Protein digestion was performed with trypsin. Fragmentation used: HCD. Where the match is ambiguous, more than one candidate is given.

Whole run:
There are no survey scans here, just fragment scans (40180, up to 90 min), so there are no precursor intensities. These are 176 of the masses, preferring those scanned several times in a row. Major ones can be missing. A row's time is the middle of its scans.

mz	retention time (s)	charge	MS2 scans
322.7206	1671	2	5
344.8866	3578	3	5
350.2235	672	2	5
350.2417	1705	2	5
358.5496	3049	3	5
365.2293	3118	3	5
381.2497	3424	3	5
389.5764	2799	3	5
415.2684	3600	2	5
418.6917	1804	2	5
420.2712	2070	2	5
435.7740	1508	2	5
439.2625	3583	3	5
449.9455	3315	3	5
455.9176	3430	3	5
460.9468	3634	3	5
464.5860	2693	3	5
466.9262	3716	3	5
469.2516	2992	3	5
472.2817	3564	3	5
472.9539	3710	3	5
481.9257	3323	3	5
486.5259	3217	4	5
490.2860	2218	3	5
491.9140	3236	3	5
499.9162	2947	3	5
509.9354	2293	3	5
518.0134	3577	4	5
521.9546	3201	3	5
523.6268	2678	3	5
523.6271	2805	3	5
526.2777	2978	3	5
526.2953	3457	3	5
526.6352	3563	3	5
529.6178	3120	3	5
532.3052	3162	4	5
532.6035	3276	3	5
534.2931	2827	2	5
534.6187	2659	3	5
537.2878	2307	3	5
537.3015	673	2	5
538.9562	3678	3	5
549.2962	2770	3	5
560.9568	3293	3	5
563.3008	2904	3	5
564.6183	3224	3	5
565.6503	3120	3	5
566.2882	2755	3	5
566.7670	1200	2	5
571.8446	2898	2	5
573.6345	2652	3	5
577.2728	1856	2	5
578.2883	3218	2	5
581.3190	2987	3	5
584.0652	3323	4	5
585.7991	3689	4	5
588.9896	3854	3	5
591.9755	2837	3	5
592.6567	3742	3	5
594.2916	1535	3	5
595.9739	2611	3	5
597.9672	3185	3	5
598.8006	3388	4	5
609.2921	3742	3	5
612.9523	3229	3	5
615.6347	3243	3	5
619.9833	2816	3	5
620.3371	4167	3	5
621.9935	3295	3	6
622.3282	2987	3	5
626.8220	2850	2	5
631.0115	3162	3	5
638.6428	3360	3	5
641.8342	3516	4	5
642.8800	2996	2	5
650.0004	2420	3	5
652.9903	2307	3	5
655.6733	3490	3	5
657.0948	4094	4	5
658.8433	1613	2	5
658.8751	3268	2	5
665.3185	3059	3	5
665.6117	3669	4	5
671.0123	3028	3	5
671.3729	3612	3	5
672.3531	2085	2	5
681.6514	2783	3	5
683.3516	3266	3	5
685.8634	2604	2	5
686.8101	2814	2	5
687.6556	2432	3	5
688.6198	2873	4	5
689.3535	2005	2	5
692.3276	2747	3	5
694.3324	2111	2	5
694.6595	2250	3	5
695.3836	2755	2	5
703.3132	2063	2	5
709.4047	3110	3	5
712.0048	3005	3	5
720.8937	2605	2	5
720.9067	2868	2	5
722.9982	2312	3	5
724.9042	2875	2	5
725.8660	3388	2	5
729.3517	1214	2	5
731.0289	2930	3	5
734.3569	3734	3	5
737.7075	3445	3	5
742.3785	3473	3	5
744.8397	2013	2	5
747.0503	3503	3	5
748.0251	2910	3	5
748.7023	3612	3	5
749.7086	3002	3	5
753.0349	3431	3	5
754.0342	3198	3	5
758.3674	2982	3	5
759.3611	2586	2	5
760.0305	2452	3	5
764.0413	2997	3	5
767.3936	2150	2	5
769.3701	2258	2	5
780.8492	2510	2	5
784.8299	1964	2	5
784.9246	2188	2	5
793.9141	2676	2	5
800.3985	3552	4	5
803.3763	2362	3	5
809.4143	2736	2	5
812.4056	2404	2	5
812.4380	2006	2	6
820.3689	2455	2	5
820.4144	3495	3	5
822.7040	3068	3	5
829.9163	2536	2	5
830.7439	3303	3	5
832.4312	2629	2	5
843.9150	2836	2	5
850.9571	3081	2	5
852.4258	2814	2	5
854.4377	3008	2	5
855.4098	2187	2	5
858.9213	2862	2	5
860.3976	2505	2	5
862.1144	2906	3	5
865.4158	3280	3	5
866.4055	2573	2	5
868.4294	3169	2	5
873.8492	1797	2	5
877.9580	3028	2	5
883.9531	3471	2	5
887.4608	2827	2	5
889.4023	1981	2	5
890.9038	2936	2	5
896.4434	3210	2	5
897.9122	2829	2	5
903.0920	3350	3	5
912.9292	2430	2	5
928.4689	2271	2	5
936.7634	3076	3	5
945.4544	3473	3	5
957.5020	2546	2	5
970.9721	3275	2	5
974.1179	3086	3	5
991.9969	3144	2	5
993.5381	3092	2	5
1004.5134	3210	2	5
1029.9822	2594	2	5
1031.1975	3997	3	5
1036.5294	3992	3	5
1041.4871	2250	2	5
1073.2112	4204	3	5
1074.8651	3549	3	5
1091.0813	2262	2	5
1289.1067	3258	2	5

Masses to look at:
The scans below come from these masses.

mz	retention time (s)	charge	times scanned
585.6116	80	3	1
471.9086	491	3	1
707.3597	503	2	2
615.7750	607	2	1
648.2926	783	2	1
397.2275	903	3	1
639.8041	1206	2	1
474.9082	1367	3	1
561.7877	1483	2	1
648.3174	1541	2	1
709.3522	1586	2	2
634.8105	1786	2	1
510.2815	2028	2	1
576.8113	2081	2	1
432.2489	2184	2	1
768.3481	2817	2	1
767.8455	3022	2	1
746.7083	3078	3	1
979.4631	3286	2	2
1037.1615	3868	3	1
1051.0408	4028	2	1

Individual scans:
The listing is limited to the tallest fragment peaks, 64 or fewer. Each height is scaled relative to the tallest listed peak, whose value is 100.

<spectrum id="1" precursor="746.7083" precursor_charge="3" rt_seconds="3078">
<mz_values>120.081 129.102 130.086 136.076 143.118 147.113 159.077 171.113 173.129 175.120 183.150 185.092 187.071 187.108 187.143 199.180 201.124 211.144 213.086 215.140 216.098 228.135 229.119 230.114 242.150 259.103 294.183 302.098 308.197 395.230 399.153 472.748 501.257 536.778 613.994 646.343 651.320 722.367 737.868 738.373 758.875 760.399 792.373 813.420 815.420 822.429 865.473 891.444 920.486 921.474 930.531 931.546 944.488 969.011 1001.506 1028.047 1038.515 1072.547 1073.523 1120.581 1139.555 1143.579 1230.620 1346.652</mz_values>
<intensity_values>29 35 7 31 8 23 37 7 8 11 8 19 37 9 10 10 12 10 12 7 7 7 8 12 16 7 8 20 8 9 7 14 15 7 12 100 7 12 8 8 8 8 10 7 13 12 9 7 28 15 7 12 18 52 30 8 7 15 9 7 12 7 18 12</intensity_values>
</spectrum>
Best candidate: DADPPLINTASAAGPSHEVTFK
Reliability: firm
Competing matches: none close
Peak labels: y1 (147.113); y2 (294.183); y3 (395.230); y6 (760.399); y8 (944.488); y8++ (472.748); y9 (1001.506); y9++ (501.257); y10 (1072.547); y10++ (536.778); y11 (1143.579); y12 (1230.620); y13++ (651.320); y15++ (758.875); y16++ (815.420); y18++ (920.486); y19++ (969.011); y19+++ (646.343); b2 (187.071); b3 (302.098); b4 (399.153); b7 (722.367); y1-H2O (129.102); y1-NH3 (130.086); a2 (159.077); int. VT-CO (173.129); int. PL-CO (183.150); int. PS (185.092); int. VT (201.124); int. PL (211.144); int. DP (213.086); int. NT (216.098); int. IN (228.135); int. EV (229.119); int. ASA (230.114); int. PPL (308.197); immonium F (120.081)

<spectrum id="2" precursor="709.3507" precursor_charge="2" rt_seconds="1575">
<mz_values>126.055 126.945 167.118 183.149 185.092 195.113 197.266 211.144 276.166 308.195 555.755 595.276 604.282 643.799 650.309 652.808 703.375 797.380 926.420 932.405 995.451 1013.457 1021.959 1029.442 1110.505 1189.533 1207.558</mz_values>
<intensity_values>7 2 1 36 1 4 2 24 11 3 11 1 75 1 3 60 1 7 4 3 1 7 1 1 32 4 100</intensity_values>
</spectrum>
Best candidate: LPPPSEFGTSETR
Reliability: firm
Competing matches: none close
Peak labels: y2 (276.166); y6 (650.309); y7 (797.380); y8 (926.420); y9 (1013.457); y10 (1110.505); y10++ (555.755); y11 (1207.558); y11++ (604.282); y12++ (652.808); b2 (211.144); b3 (308.195); y11-H2O++ (595.276); y12-H2O++ (643.799); a2 (183.149); int. PP-CO (167.118); int. PS (185.092); int. PP (195.113)

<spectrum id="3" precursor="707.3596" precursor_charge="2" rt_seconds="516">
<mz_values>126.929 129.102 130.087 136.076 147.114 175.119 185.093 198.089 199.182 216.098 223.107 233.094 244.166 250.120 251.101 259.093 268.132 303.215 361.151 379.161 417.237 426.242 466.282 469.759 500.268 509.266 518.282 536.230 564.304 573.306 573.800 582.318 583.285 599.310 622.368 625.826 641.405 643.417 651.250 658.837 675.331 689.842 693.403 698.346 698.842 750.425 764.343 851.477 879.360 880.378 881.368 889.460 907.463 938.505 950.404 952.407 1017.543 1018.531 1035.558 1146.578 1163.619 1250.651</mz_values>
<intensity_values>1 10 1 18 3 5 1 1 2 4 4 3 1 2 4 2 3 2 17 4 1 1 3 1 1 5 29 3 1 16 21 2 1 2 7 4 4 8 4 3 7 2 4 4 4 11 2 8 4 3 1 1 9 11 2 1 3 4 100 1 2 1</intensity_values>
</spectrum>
Best candidate: YSQPSTGAGVYRK
Reliability: firm
Competing matches: none close
Peak labels: y1 (147.114); y2 (303.215); y3 (466.282); y5 (622.368); y6 (693.403); y7 (750.425); y8 (851.477); y8++ (426.242); y9 (938.505); y9++ (469.759); y10 (1035.558); y10++ (518.282); y11 (1163.619); y11++ (582.318); y12 (1250.651); y12++ (625.826); b2 (251.101); b3 (379.161); y1-H2O (129.102); y1-NH3 (130.087); y8-H2O++ (417.237); y10-H2O (1017.543); y10-NH3 (1018.531); y11-NH3 (1146.578); y11-H2O++ (573.306); y11-NH3++ (573.800); b2-H2O (233.094); b3-H2O (361.151); a2 (223.107); precursor-H2O++ (698.346); precursor-NH3++ (698.842); int. PS (185.093); int. SQ-H2O (198.089); int. SQ (216.098); immonium Y (136.076)

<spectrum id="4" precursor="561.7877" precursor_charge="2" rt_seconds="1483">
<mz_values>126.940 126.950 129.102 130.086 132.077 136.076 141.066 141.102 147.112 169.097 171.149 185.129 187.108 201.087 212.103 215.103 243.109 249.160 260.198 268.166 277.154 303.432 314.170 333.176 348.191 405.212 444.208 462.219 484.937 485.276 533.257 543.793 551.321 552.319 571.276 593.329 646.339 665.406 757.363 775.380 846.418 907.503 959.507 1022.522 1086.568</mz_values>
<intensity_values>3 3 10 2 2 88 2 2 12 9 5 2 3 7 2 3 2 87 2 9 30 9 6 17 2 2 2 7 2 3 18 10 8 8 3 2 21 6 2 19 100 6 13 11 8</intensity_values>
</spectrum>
Best candidate: YLAEIAEGEK
Reliability: firm
Competing matches: none close
Peak labels: y1 (147.112); y3 (333.176); y4 (462.219); y5 (533.257); y6 (646.339); y7 (775.380); y8 (846.418); y9 (959.507); b2 (277.154); b3 (348.191); y1-H2O (129.102); y1-NH3 (130.086); y4-H2O (444.208); a2 (249.160); int. LA (185.129); int. AE (201.087); int. LAE (314.170); immonium Y (136.076)

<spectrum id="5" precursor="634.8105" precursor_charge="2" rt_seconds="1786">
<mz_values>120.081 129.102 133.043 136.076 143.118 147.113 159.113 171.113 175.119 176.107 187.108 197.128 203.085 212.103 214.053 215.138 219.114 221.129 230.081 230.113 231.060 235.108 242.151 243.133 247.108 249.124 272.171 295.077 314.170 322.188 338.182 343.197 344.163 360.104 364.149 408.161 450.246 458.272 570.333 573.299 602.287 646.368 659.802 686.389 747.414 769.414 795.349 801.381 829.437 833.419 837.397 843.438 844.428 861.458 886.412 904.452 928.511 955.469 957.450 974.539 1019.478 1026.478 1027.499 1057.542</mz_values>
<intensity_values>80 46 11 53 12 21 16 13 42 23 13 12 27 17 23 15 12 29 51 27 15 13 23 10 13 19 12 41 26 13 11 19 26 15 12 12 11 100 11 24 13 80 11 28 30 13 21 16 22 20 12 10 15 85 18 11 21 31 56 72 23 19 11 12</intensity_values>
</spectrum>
Best candidate: M(+15.99)M(+15.99)LNTPVQFR
Reliability: firm
Competing matches: none close
Peak labels: y1 (175.119); y2 (322.188); y3 (450.246); y5 (646.368); y6 (747.414); y7 (861.458); y8 (974.539); b2 (295.077); b3 (408.161); y7-H2O (843.438); y7-NH3 (844.428); b3-CH4SO (344.163); immonium F (120.081)

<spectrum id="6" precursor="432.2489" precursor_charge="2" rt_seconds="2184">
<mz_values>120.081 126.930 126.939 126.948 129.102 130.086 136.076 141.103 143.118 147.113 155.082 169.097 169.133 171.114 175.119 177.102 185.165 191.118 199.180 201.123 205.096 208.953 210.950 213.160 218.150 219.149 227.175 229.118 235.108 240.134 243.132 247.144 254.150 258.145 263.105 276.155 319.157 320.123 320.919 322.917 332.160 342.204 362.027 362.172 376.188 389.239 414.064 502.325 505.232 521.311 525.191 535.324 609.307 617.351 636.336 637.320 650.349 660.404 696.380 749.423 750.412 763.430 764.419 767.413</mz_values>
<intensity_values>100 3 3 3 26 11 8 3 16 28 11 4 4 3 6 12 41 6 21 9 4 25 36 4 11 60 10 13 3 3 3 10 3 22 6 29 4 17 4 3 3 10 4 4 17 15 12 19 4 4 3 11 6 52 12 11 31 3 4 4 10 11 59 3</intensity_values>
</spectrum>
Best candidate: VFDLIEK
Reliability: tentative
Competing matches: VFDLLEK (tentative); VFLDIEK (speculative)
Peak labels (top candidate): y1 (147.113); y2 (276.155); y3 (389.239); y4 (502.325); y5 (617.351); y6 (764.419); b2 (247.144); b3 (362.172); y1-H2O (129.102); y1-NH3 (130.086); y2-H2O (258.145); a2 (219.149); int. LI-CO (199.180); int. DL-CO (201.123); int. LI (227.175); int. DL (229.118); int. FD-CO (235.108); int. IE (243.132); int. FD (263.105); int. DLI (342.204); int. FDL (376.188); immonium F (120.081)

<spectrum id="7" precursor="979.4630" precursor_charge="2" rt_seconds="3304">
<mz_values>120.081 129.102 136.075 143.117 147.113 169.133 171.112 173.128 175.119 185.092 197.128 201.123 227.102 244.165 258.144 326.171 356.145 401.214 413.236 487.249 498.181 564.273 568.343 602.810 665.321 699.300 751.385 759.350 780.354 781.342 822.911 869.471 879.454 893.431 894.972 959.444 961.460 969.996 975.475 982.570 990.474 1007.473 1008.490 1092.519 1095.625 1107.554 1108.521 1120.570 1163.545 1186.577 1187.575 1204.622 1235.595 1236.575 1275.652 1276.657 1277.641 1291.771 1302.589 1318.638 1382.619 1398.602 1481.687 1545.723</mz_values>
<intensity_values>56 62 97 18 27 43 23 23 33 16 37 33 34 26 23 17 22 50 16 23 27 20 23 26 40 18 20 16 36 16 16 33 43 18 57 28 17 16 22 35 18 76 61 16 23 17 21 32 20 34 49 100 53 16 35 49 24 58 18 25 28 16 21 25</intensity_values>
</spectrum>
Best candidate: LGIEYM(+15.99)DINLDTYPER
Reliability: firm
Competing matches: none close
Peak labels: y1 (175.119); y3 (401.214); y4 (564.273); y5 (665.321); y6 (780.354); y7 (893.431); y8 (1007.473); y9 (1120.570); y10 (1235.595); y11 (1382.619); b2 (171.112); b4 (413.236); y12-CH4SO (1481.687); a2 (143.117); immonium Y (136.075)
Probable second peptide in the scan: VTEDGKETFTC(+57.02)EYVAPVEGAYQVDVK/3 at m/z 978.79, with y1 (147.113); b2 (201.123); b7 (759.350); y8 (879.454); y9 (1008.490); y11 (1204.622); y12 (1275.652)

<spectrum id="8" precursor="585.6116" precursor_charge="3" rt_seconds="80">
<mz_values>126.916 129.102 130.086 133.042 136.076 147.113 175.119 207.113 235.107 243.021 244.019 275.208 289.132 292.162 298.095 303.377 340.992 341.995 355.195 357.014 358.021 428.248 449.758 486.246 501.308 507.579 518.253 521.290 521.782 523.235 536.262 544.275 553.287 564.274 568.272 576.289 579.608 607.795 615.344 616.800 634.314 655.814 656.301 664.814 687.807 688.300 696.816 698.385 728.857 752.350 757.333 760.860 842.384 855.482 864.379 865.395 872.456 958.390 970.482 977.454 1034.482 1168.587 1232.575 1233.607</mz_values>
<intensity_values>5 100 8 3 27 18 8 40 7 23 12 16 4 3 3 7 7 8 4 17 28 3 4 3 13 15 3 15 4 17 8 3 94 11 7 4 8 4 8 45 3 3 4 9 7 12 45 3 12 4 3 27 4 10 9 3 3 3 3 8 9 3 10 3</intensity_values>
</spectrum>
Best candidate: AYKC(+57.02)PTGSQM(+15.99)NPEKK
Reliability: firm
Competing matches: none close
Peak labels: y1 (147.113); y2 (275.208); y4 (501.308); y5 (615.344); y8 (977.454); y9 (1034.482); y10++ (568.272); y11 (1232.575); y11++ (616.800); y12++ (696.816); y13++ (760.860); y13+++ (507.579); y14++ (842.384); b2 (235.107); b4 (523.235); b8 (865.395); y1-H2O (129.102); y1-NH3 (130.086); y6-CH4SO (698.385); y11-CH4SO (1168.587); y11-H2O++ (607.795); y12-CH4SO++ (664.814); y12-H2O++ (687.807); y12-NH3++ (688.300); y13-CH4SO++ (728.857); y13-NH3++ (752.350); a2 (207.113); precursor-CH4SO+++ (564.274); precursor-H2O+++ (579.608); int. KC(+57.02) (289.132); int. YK (292.162); int. PEK (355.195); immonium C(cam) (133.042); immonium Y (136.076)

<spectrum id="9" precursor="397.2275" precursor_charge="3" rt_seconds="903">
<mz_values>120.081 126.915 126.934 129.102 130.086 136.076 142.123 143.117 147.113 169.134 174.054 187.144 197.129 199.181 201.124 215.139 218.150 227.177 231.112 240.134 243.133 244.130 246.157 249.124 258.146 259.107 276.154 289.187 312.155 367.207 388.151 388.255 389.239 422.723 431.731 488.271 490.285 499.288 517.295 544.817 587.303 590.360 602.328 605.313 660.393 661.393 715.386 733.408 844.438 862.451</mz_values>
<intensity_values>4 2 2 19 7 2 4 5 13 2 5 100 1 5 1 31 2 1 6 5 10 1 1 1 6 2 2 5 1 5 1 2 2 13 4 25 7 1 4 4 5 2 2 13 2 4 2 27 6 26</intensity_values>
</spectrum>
Best candidate: TIIEKDTLEK
Reliability: firm
Competing matches: none close
Peak labels: y1 (147.113); y2 (276.154); y3 (389.239); y4 (490.285); y5 (605.313); y6 (733.408); y6++ (367.207); y7 (862.451); y7++ (431.731); y8++ (488.271); y9++ (544.817); b2 (215.139); y1-H2O (129.102); y1-NH3 (130.086); y2-H2O (258.146); y5-H2O (587.303); y7-H2O (844.438); y7-H2O++ (422.723); b2-H2O (197.129); a2 (187.144); int. II-CO (199.181); int. II (227.177); int. IE (243.133); int. KD (244.130)

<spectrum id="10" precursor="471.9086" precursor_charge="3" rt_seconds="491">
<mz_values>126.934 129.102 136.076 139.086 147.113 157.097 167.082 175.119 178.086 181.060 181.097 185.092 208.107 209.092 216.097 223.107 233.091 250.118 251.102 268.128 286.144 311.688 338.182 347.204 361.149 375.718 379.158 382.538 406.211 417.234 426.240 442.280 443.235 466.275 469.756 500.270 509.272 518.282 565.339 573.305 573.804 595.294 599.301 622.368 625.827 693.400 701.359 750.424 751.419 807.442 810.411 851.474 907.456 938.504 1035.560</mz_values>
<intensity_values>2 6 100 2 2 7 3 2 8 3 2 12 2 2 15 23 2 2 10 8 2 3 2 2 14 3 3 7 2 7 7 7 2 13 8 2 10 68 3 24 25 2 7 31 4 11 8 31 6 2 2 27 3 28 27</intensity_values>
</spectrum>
Same neutral mass as scan 3, in a different charge state and at about the same time. Shared peaks include that scan's y7, y8, y8++, y9, y9++, y10, y10++ and y12++.
Best candidate: YSQPSTGAGVYRK
Reliability: firm
Competing matches: none close
Peak labels: y1 (147.113); y3 (466.275); y4 (565.339); y5 (622.368); y5++ (311.688); y6 (693.400); y6++ (347.204); y7 (750.424); y7++ (375.718); y8 (851.474); y8++ (426.240); y9 (938.504); y9++ (469.756); y10 (1035.560); y10++ (518.282); y12++ (625.827); b2 (251.102); b3 (379.158); y1-H2O (129.102); y8-H2O++ (417.234); y10-H2O++ (509.272); y11-H2O++ (573.305); y11-NH3++ (573.804); b2-H2O (233.091); b3-H2O (361.149); a2 (223.107); int. GV (157.097); int. PS-H2O (167.082); int. PS (185.092); int. SQ (216.097); immonium Y (136.076)

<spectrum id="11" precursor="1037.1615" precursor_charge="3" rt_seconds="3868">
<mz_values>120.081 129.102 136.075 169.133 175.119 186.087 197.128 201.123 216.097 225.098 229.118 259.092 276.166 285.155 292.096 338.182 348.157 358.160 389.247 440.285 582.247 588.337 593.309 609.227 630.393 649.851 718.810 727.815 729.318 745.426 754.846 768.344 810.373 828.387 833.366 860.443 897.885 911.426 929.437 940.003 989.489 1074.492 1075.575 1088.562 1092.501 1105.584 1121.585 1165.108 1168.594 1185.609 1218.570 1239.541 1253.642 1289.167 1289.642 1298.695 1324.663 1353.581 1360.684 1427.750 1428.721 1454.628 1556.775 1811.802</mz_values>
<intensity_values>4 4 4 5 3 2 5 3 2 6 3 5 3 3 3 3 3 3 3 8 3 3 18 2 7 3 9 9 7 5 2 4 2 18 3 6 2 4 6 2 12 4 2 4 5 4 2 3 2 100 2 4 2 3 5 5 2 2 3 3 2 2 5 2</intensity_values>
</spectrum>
Best candidate: SHIEDFVTYM(+15.99)NTVEEIPVEDDQIITR
Reliability: firm
Competing matches: none close
Peak labels: y1 (175.119); y2 (276.166); y3 (389.247); y5 (630.393); y6 (745.426); y7 (860.443); y8 (989.489); y9 (1088.562); y10 (1185.609); y10++ (593.309); y11 (1298.695); y11++ (649.851); y12 (1427.750); y13 (1556.775); b2 (225.098); b3 (338.182); b5 (582.247); b6 (729.318); b7 (828.387); b8 (929.437); b9 (1092.501); b10 (1239.541); b11 (1353.581); b12 (1454.628); b12++ (727.815); b15 (1811.802); y10-NH3 (1168.594); b7-H2O (810.373); b8-H2O (911.426); b9-H2O (1074.492); b12-H2O++ (718.810); b13-H2O++ (768.344); b14-NH3++ (833.366); b15-NH3++ (897.885); int. PV-CO (169.133); int. PV (197.128); int. VT (201.123); int. NT (216.097); int. VE (229.118); int. EE (259.092); int. IED (358.160); immonium F (120.081); immonium Y (136.075)

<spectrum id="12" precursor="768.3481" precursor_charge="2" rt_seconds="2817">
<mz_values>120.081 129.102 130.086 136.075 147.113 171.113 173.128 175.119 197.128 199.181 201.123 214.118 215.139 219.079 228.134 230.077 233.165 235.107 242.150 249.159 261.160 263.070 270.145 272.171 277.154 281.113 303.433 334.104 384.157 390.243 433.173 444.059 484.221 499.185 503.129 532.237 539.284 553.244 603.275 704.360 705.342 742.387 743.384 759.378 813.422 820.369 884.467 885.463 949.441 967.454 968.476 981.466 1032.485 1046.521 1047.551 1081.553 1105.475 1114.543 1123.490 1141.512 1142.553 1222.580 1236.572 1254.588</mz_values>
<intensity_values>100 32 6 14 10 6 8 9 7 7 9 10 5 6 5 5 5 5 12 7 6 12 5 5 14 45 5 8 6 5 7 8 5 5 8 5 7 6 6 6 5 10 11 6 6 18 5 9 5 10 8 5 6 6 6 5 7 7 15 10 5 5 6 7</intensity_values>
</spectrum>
Best candidate: SSKTETADFSSLFD as its M+1 isotope
Reliability: fair
Competing matches: none close
Peak labels: y2 (281.113); b7 (705.342); b8 (820.369); b9 (967.454); b9++ (484.221); b11 (1141.512); b12 (1254.588); b9-H2O (949.441); b11-H2O (1123.490); b12-H2O (1236.572); immonium F (120.081)

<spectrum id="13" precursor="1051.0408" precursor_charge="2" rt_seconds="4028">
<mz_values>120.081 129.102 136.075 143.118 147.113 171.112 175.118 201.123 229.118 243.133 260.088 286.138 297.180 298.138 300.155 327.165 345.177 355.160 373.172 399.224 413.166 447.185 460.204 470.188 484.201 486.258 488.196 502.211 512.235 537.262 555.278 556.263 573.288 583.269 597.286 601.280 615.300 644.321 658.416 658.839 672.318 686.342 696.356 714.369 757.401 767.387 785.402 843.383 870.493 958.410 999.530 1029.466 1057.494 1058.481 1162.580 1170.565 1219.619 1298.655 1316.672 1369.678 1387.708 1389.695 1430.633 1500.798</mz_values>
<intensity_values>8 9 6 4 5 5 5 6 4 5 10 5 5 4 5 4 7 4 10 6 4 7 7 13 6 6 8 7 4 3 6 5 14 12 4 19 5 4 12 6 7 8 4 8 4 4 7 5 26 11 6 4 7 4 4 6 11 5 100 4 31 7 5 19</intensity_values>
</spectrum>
Best candidate: EVSDGIIAPGYEPDALDVLK
Reliability: firm
Competing matches: none close
Peak labels: y1 (147.113); y6 (658.416); y8 (870.493); y9 (999.530); y11 (1219.619); y12 (1316.672); y12++ (658.839); y13 (1387.708); y14 (1500.798); b2 (229.118); b5 (488.196); b6 (601.280); b7 (714.369); b8 (785.402); y1-H2O (129.102); y10-NH3++ (573.288); y12-H2O (1298.655); b3-H2O (298.138); b4-H2O (413.166); b5-H2O (470.188); b6-H2O (583.269); b7-H2O (696.356); b8-H2O (767.387); a2 (201.123); a5 (460.204); int. GI-CO (143.118); int. GI (171.112); int. SDG (260.088); int. DGI (286.138); int. DAL (300.155); int. SDGI (373.172); int. DGII (399.224); int. PGYE (447.185); int. PDALD (512.235); immonium Y (136.075)

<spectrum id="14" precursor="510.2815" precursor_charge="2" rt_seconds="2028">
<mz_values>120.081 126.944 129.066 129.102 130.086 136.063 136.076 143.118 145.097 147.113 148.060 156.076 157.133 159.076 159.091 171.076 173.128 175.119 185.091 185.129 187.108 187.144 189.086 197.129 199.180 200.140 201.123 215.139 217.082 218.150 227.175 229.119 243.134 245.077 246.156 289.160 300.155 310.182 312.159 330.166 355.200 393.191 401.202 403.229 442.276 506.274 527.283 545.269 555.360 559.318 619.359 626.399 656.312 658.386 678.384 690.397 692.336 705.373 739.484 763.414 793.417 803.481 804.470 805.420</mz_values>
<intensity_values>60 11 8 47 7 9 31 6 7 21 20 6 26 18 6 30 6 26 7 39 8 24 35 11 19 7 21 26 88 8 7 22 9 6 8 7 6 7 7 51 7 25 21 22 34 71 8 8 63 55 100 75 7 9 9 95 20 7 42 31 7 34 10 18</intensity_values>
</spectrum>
Best candidate: TDLALIM(+15.99)AR
Reliability: firm
Competing matches: none close
Peak labels: y1 (175.119); y2 (246.156); y3 (393.191); y4 (506.274); y5 (619.359); y5++ (310.182); y6 (690.397); y7 (803.481); b2 (217.082); b3 (330.166); b4 (401.202); y4-CH4SO (442.276); y5-CH4SO (555.360); y6-CH4SO (626.399); y7-CH4SO (739.484); b3-H2O (312.159); a2 (189.086); int. DLA (300.155)

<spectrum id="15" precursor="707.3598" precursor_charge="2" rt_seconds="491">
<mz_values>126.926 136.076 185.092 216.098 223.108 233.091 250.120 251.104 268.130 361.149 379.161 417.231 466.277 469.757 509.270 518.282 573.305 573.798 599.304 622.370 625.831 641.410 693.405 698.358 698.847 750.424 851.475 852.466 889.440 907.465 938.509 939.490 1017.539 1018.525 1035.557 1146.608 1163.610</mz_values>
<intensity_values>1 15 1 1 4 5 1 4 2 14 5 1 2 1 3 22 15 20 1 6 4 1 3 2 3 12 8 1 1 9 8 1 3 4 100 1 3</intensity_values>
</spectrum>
Same precursor as scan 3 and at about the same time. The peaks in common include scan 3's y7, y8, y9, y9++, y10, y10++, y11 and y12++.
Best candidate: YSQPSTGAGVYRK
Reliability: firm
Competing matches: none close
Peak labels: y3 (466.277); y5 (622.370); y6 (693.405); y7 (750.424); y8 (851.475); y9 (938.509); y9++ (469.757); y10 (1035.557); y10++ (518.282); y11 (1163.610); y12++ (625.831); b2 (251.104); b3 (379.161); y8-H2O++ (417.231); y10-H2O (1017.539); y10-NH3 (1018.525); y10-H2O++ (509.270); y11-NH3 (1146.608); y11-H2O++ (573.305); y11-NH3++ (573.798); b2-H2O (233.091); b3-H2O (361.149); a2 (223.108); precursor-H2O++ (698.358); precursor-NH3++ (698.847); int. PS (185.092); int. SQ (216.098); immonium Y (136.076)

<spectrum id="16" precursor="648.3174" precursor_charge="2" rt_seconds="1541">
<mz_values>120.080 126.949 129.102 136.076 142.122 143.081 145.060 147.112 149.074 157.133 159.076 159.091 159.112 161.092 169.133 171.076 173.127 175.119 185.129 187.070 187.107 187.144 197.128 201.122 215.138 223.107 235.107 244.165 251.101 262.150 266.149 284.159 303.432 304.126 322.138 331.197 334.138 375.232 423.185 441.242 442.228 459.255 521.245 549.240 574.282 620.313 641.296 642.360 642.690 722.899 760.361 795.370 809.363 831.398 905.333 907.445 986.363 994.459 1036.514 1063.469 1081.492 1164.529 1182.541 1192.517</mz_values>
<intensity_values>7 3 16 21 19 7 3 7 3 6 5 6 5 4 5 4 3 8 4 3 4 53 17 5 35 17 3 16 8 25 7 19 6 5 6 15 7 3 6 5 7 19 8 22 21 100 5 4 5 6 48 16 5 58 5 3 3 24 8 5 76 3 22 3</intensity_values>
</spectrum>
Best candidate: ITSYAWDQSPK
Reliability: firm
Competing matches: none close
Peak labels: y1 (147.112); y2 (244.165); y3 (331.197); y4 (459.255); y5 (574.282); y6 (760.361); y7 (831.398); y8 (994.459); y9 (1081.492); y10 (1182.541); b2 (215.138); y1-H2O (129.102); y4-H2O (441.242); y4-NH3 (442.228); y10-H2O (1164.529); b2-H2O (197.128); b3-H2O (284.159); a2 (187.144); int. SY-CO (223.107); int. YA (235.107); int. SY (251.101); int. SYA-H2O (304.126); int. SYA (322.138); int. TSYA (423.185); immonium Y (136.076); immonium W (159.091)

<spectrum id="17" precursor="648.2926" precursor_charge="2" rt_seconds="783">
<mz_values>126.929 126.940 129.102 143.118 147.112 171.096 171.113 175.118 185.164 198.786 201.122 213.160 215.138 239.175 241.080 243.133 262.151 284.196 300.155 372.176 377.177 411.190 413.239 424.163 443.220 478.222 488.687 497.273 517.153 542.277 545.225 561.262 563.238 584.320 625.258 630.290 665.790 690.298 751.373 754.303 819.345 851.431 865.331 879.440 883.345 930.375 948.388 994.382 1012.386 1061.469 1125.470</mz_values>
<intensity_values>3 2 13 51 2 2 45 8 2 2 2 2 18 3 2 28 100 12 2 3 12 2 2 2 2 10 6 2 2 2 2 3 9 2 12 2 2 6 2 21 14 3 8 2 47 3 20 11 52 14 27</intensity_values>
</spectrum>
Best candidate: AVIEEEM(+15.99)TN(+0.98)SR
Reliability: firm
Competing matches: none close
Peak labels: y1 (175.118); y2 (262.151); y3 (377.177); y4 (478.222); y5 (625.258); y6 (754.303); y7 (883.345); y8 (1012.386); y9 (1125.470); y9++ (563.238); b2 (171.113); b3 (284.196); b4 (413.239); b5 (542.277); y5-CH4SO (561.262); y7-CH4SO (819.345); y7-H2O (865.331); y8-CH4SO (948.388); y8-H2O (994.382); y9-CH4SO (1061.469); a2 (143.118); int. VI-CO (185.164); int. VI (213.160); int. IE-CO (215.138); int. IE (243.133); int. IEE (372.176)

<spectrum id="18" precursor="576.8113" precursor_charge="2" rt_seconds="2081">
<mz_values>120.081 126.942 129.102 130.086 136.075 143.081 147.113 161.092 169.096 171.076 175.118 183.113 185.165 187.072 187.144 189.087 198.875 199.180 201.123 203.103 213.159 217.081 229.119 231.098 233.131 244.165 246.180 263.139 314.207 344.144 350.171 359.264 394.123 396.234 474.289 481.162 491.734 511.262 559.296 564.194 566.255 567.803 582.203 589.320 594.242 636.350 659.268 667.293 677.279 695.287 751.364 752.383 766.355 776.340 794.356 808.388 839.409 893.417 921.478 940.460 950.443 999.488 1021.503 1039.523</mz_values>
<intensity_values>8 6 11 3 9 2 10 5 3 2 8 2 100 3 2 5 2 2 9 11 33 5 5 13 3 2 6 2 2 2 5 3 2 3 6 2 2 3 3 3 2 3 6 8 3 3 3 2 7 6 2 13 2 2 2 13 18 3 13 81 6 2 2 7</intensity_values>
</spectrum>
Best candidate: LVTSYDDLVK
Reliability: firm
Competing matches: none close
Peak labels: y1 (147.113); y2 (246.180); y3 (359.264); y4 (474.289); y5 (589.320); y6 (752.383); y7 (839.409); y8 (940.460); y9 (1039.523); b2 (213.159); b3 (314.207); b7 (794.356); y1-H2O (129.102); y1-NH3 (130.086); y9-H2O++ (511.262); b7-H2O (776.340); a2 (185.165); a7 (766.355); precursor-H2O++ (567.803); int. TS-CO (161.092); int. TS-H2O (171.076); int. VT-H2O (183.113); int. TS (189.087); int. VT (201.123); int. DL (229.119); int. DDL (344.144); int. YDD (394.123); immonium Y (136.075)

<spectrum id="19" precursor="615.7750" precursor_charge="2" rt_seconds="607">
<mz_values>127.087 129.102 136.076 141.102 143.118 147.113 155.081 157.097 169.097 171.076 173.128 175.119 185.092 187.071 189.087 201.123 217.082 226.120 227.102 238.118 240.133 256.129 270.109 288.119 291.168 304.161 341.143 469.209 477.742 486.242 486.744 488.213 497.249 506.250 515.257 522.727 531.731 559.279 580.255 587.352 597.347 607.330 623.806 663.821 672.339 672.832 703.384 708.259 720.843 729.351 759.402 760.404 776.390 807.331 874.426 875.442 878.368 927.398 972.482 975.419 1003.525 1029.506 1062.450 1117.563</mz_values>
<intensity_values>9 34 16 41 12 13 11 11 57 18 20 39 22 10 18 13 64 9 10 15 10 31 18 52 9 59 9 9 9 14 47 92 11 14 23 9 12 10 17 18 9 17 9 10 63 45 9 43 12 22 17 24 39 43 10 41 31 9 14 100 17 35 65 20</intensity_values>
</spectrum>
Best candidate: APSPAVC(+57.02)EDER
Reliability: firm
Competing matches: none close
Peak labels: y1 (175.119); y2 (304.161); y5 (708.259); y6 (807.331); y7 (878.368); y8 (975.419); y8++ (488.213); y9 (1062.450); y9++ (531.731); y10++ (580.255); b2 (169.097); b3 (256.129); y9-H2O++ (522.727); b3-H2O (238.118); a2 (141.102); int. PS-CO (157.097); int. PS (185.092)

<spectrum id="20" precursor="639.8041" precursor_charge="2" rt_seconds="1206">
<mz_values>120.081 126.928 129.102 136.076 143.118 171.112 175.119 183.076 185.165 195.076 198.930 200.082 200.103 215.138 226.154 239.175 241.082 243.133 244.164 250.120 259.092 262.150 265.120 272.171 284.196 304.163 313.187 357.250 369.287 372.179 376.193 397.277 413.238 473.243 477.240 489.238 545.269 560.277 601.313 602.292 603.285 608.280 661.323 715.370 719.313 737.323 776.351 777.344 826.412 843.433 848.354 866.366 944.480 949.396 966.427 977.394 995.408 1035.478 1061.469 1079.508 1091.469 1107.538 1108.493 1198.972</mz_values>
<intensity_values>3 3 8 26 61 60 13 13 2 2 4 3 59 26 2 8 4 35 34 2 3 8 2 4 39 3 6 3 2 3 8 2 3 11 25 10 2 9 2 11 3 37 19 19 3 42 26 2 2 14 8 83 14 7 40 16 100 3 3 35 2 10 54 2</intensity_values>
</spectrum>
Compared with scan 17, this peptide measures about 16.98 Da lighter. The peaks in common include scan 17's b2, b3, b4, y1 and y2. Moved by the same mass: scan 17's y5 to 608.280, y6 to 737.323, y7 to 866.366, y8 to 995.408, y9 to 1108.493.
Best candidate: AVIEEEMTNSR
Reliability: firm
Competing matches: none close
Peak labels: y1 (175.119); y2 (262.150); y3 (376.193); y4 (477.240); y5 (608.280); y6 (737.323); y7 (866.366); y8 (995.408); y9 (1108.493); b2 (171.112); b3 (284.196); b4 (413.238); y6-H2O (719.313); y7-H2O (848.354); y8-H2O (977.394); y9-NH3 (1091.469); a2 (143.118); int. IE-CO (215.138); int. EE-H2O (241.082); int. IE (243.133); int. EE (259.092)

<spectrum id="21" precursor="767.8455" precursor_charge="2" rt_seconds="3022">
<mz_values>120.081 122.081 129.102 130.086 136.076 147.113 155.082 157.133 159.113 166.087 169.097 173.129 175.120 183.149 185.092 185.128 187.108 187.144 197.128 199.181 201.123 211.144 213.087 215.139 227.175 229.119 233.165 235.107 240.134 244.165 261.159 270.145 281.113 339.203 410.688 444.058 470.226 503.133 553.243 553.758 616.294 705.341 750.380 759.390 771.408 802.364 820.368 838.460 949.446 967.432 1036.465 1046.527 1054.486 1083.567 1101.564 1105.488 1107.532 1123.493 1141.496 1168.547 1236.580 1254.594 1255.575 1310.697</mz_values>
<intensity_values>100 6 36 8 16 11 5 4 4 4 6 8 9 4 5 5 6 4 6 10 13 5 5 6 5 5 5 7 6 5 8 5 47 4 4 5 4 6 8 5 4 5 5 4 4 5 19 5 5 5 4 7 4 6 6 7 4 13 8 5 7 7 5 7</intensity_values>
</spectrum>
Best candidate: SSKTETADFSSLFD
Reliability: good
Competing matches: none close
Peak labels: y2 (281.113); b7 (705.341); b8 (820.368); b8++ (410.688); b9 (967.432); b11 (1141.496); b12 (1254.594); b6-H2O (616.294); b8-H2O (802.364); b10-H2O (1036.465); b11-H2O (1123.493); b12-H2O (1236.580); int. SL-CO (173.129); int. SL (201.123); int. LF-CO (233.165); int. FS (235.107); int. LF (261.159); immonium F (120.081)

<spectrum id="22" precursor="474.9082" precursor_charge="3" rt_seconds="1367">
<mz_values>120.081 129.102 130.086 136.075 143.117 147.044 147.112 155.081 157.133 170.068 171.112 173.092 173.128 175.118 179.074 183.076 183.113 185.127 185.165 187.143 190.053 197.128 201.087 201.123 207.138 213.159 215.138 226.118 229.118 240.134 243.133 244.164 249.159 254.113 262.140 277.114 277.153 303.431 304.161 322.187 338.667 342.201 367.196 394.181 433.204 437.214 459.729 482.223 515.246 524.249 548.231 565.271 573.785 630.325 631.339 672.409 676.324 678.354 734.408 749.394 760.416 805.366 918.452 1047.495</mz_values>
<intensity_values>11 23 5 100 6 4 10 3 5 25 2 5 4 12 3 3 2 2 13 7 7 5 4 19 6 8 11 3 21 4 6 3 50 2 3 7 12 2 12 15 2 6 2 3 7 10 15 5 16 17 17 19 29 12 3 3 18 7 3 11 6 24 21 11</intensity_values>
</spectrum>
Best candidate: YLVEIEKDEER
Reliability: firm
Competing matches: none close
Peak labels: y1 (175.118); y2 (304.161); y3 (433.204); y4 (548.231); y5 (676.324); y5++ (338.667); y6 (805.366); y7 (918.452); y7++ (459.729); y8 (1047.495); y8++ (524.249); y9++ (573.785); y10++ (630.325); b2 (277.153); y6-H2O++ (394.181); y8-H2O++ (515.246); y9-NH3++ (565.271); a2 (249.159); int. LV-CO (185.165); int. VE-CO (201.123); int. LV (213.159); int. EI-CO (215.138); int. VE (229.118); int. EI (243.133); int. LVE (342.201); immonium Y (136.075)

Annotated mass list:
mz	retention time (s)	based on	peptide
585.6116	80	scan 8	AYKC(+57.02)PTGSQM(+15.99)NPEKK
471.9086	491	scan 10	YSQPSTGAGVYRK
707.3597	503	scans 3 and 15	YSQPSTGAGVYRK
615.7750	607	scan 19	APSPAVC(+57.02)EDER
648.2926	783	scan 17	AVIEEEM(+15.99)TN(+0.98)SR
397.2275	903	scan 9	TIIEKDTLEK
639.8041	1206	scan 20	AVIEEEMTNSR
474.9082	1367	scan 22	YLVEIEKDEER
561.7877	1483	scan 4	YLAEIAEGEK
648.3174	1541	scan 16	ITSYAWDQSPK
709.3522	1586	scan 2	LPPPSEFGTSETR
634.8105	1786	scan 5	M(+15.99)M(+15.99)LNTPVQFR
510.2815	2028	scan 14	TDLALIM(+15.99)AR
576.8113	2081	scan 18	LVTSYDDLVK
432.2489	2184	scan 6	VFDLIEK (only a guess)
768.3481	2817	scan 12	SSKTETADFSSLFD as its M+1 isotope (uncertain)
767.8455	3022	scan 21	SSKTETADFSSLFD
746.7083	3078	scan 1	DADPPLINTASAAGPSHEVTFK
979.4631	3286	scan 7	LGIEYM(+15.99)DINLDTYPER
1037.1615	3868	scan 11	SHIEDFVTYM(+15.99)NTVEEIPVEDDQIITR
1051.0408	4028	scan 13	EVSDGIIAPGYEPDALDVLK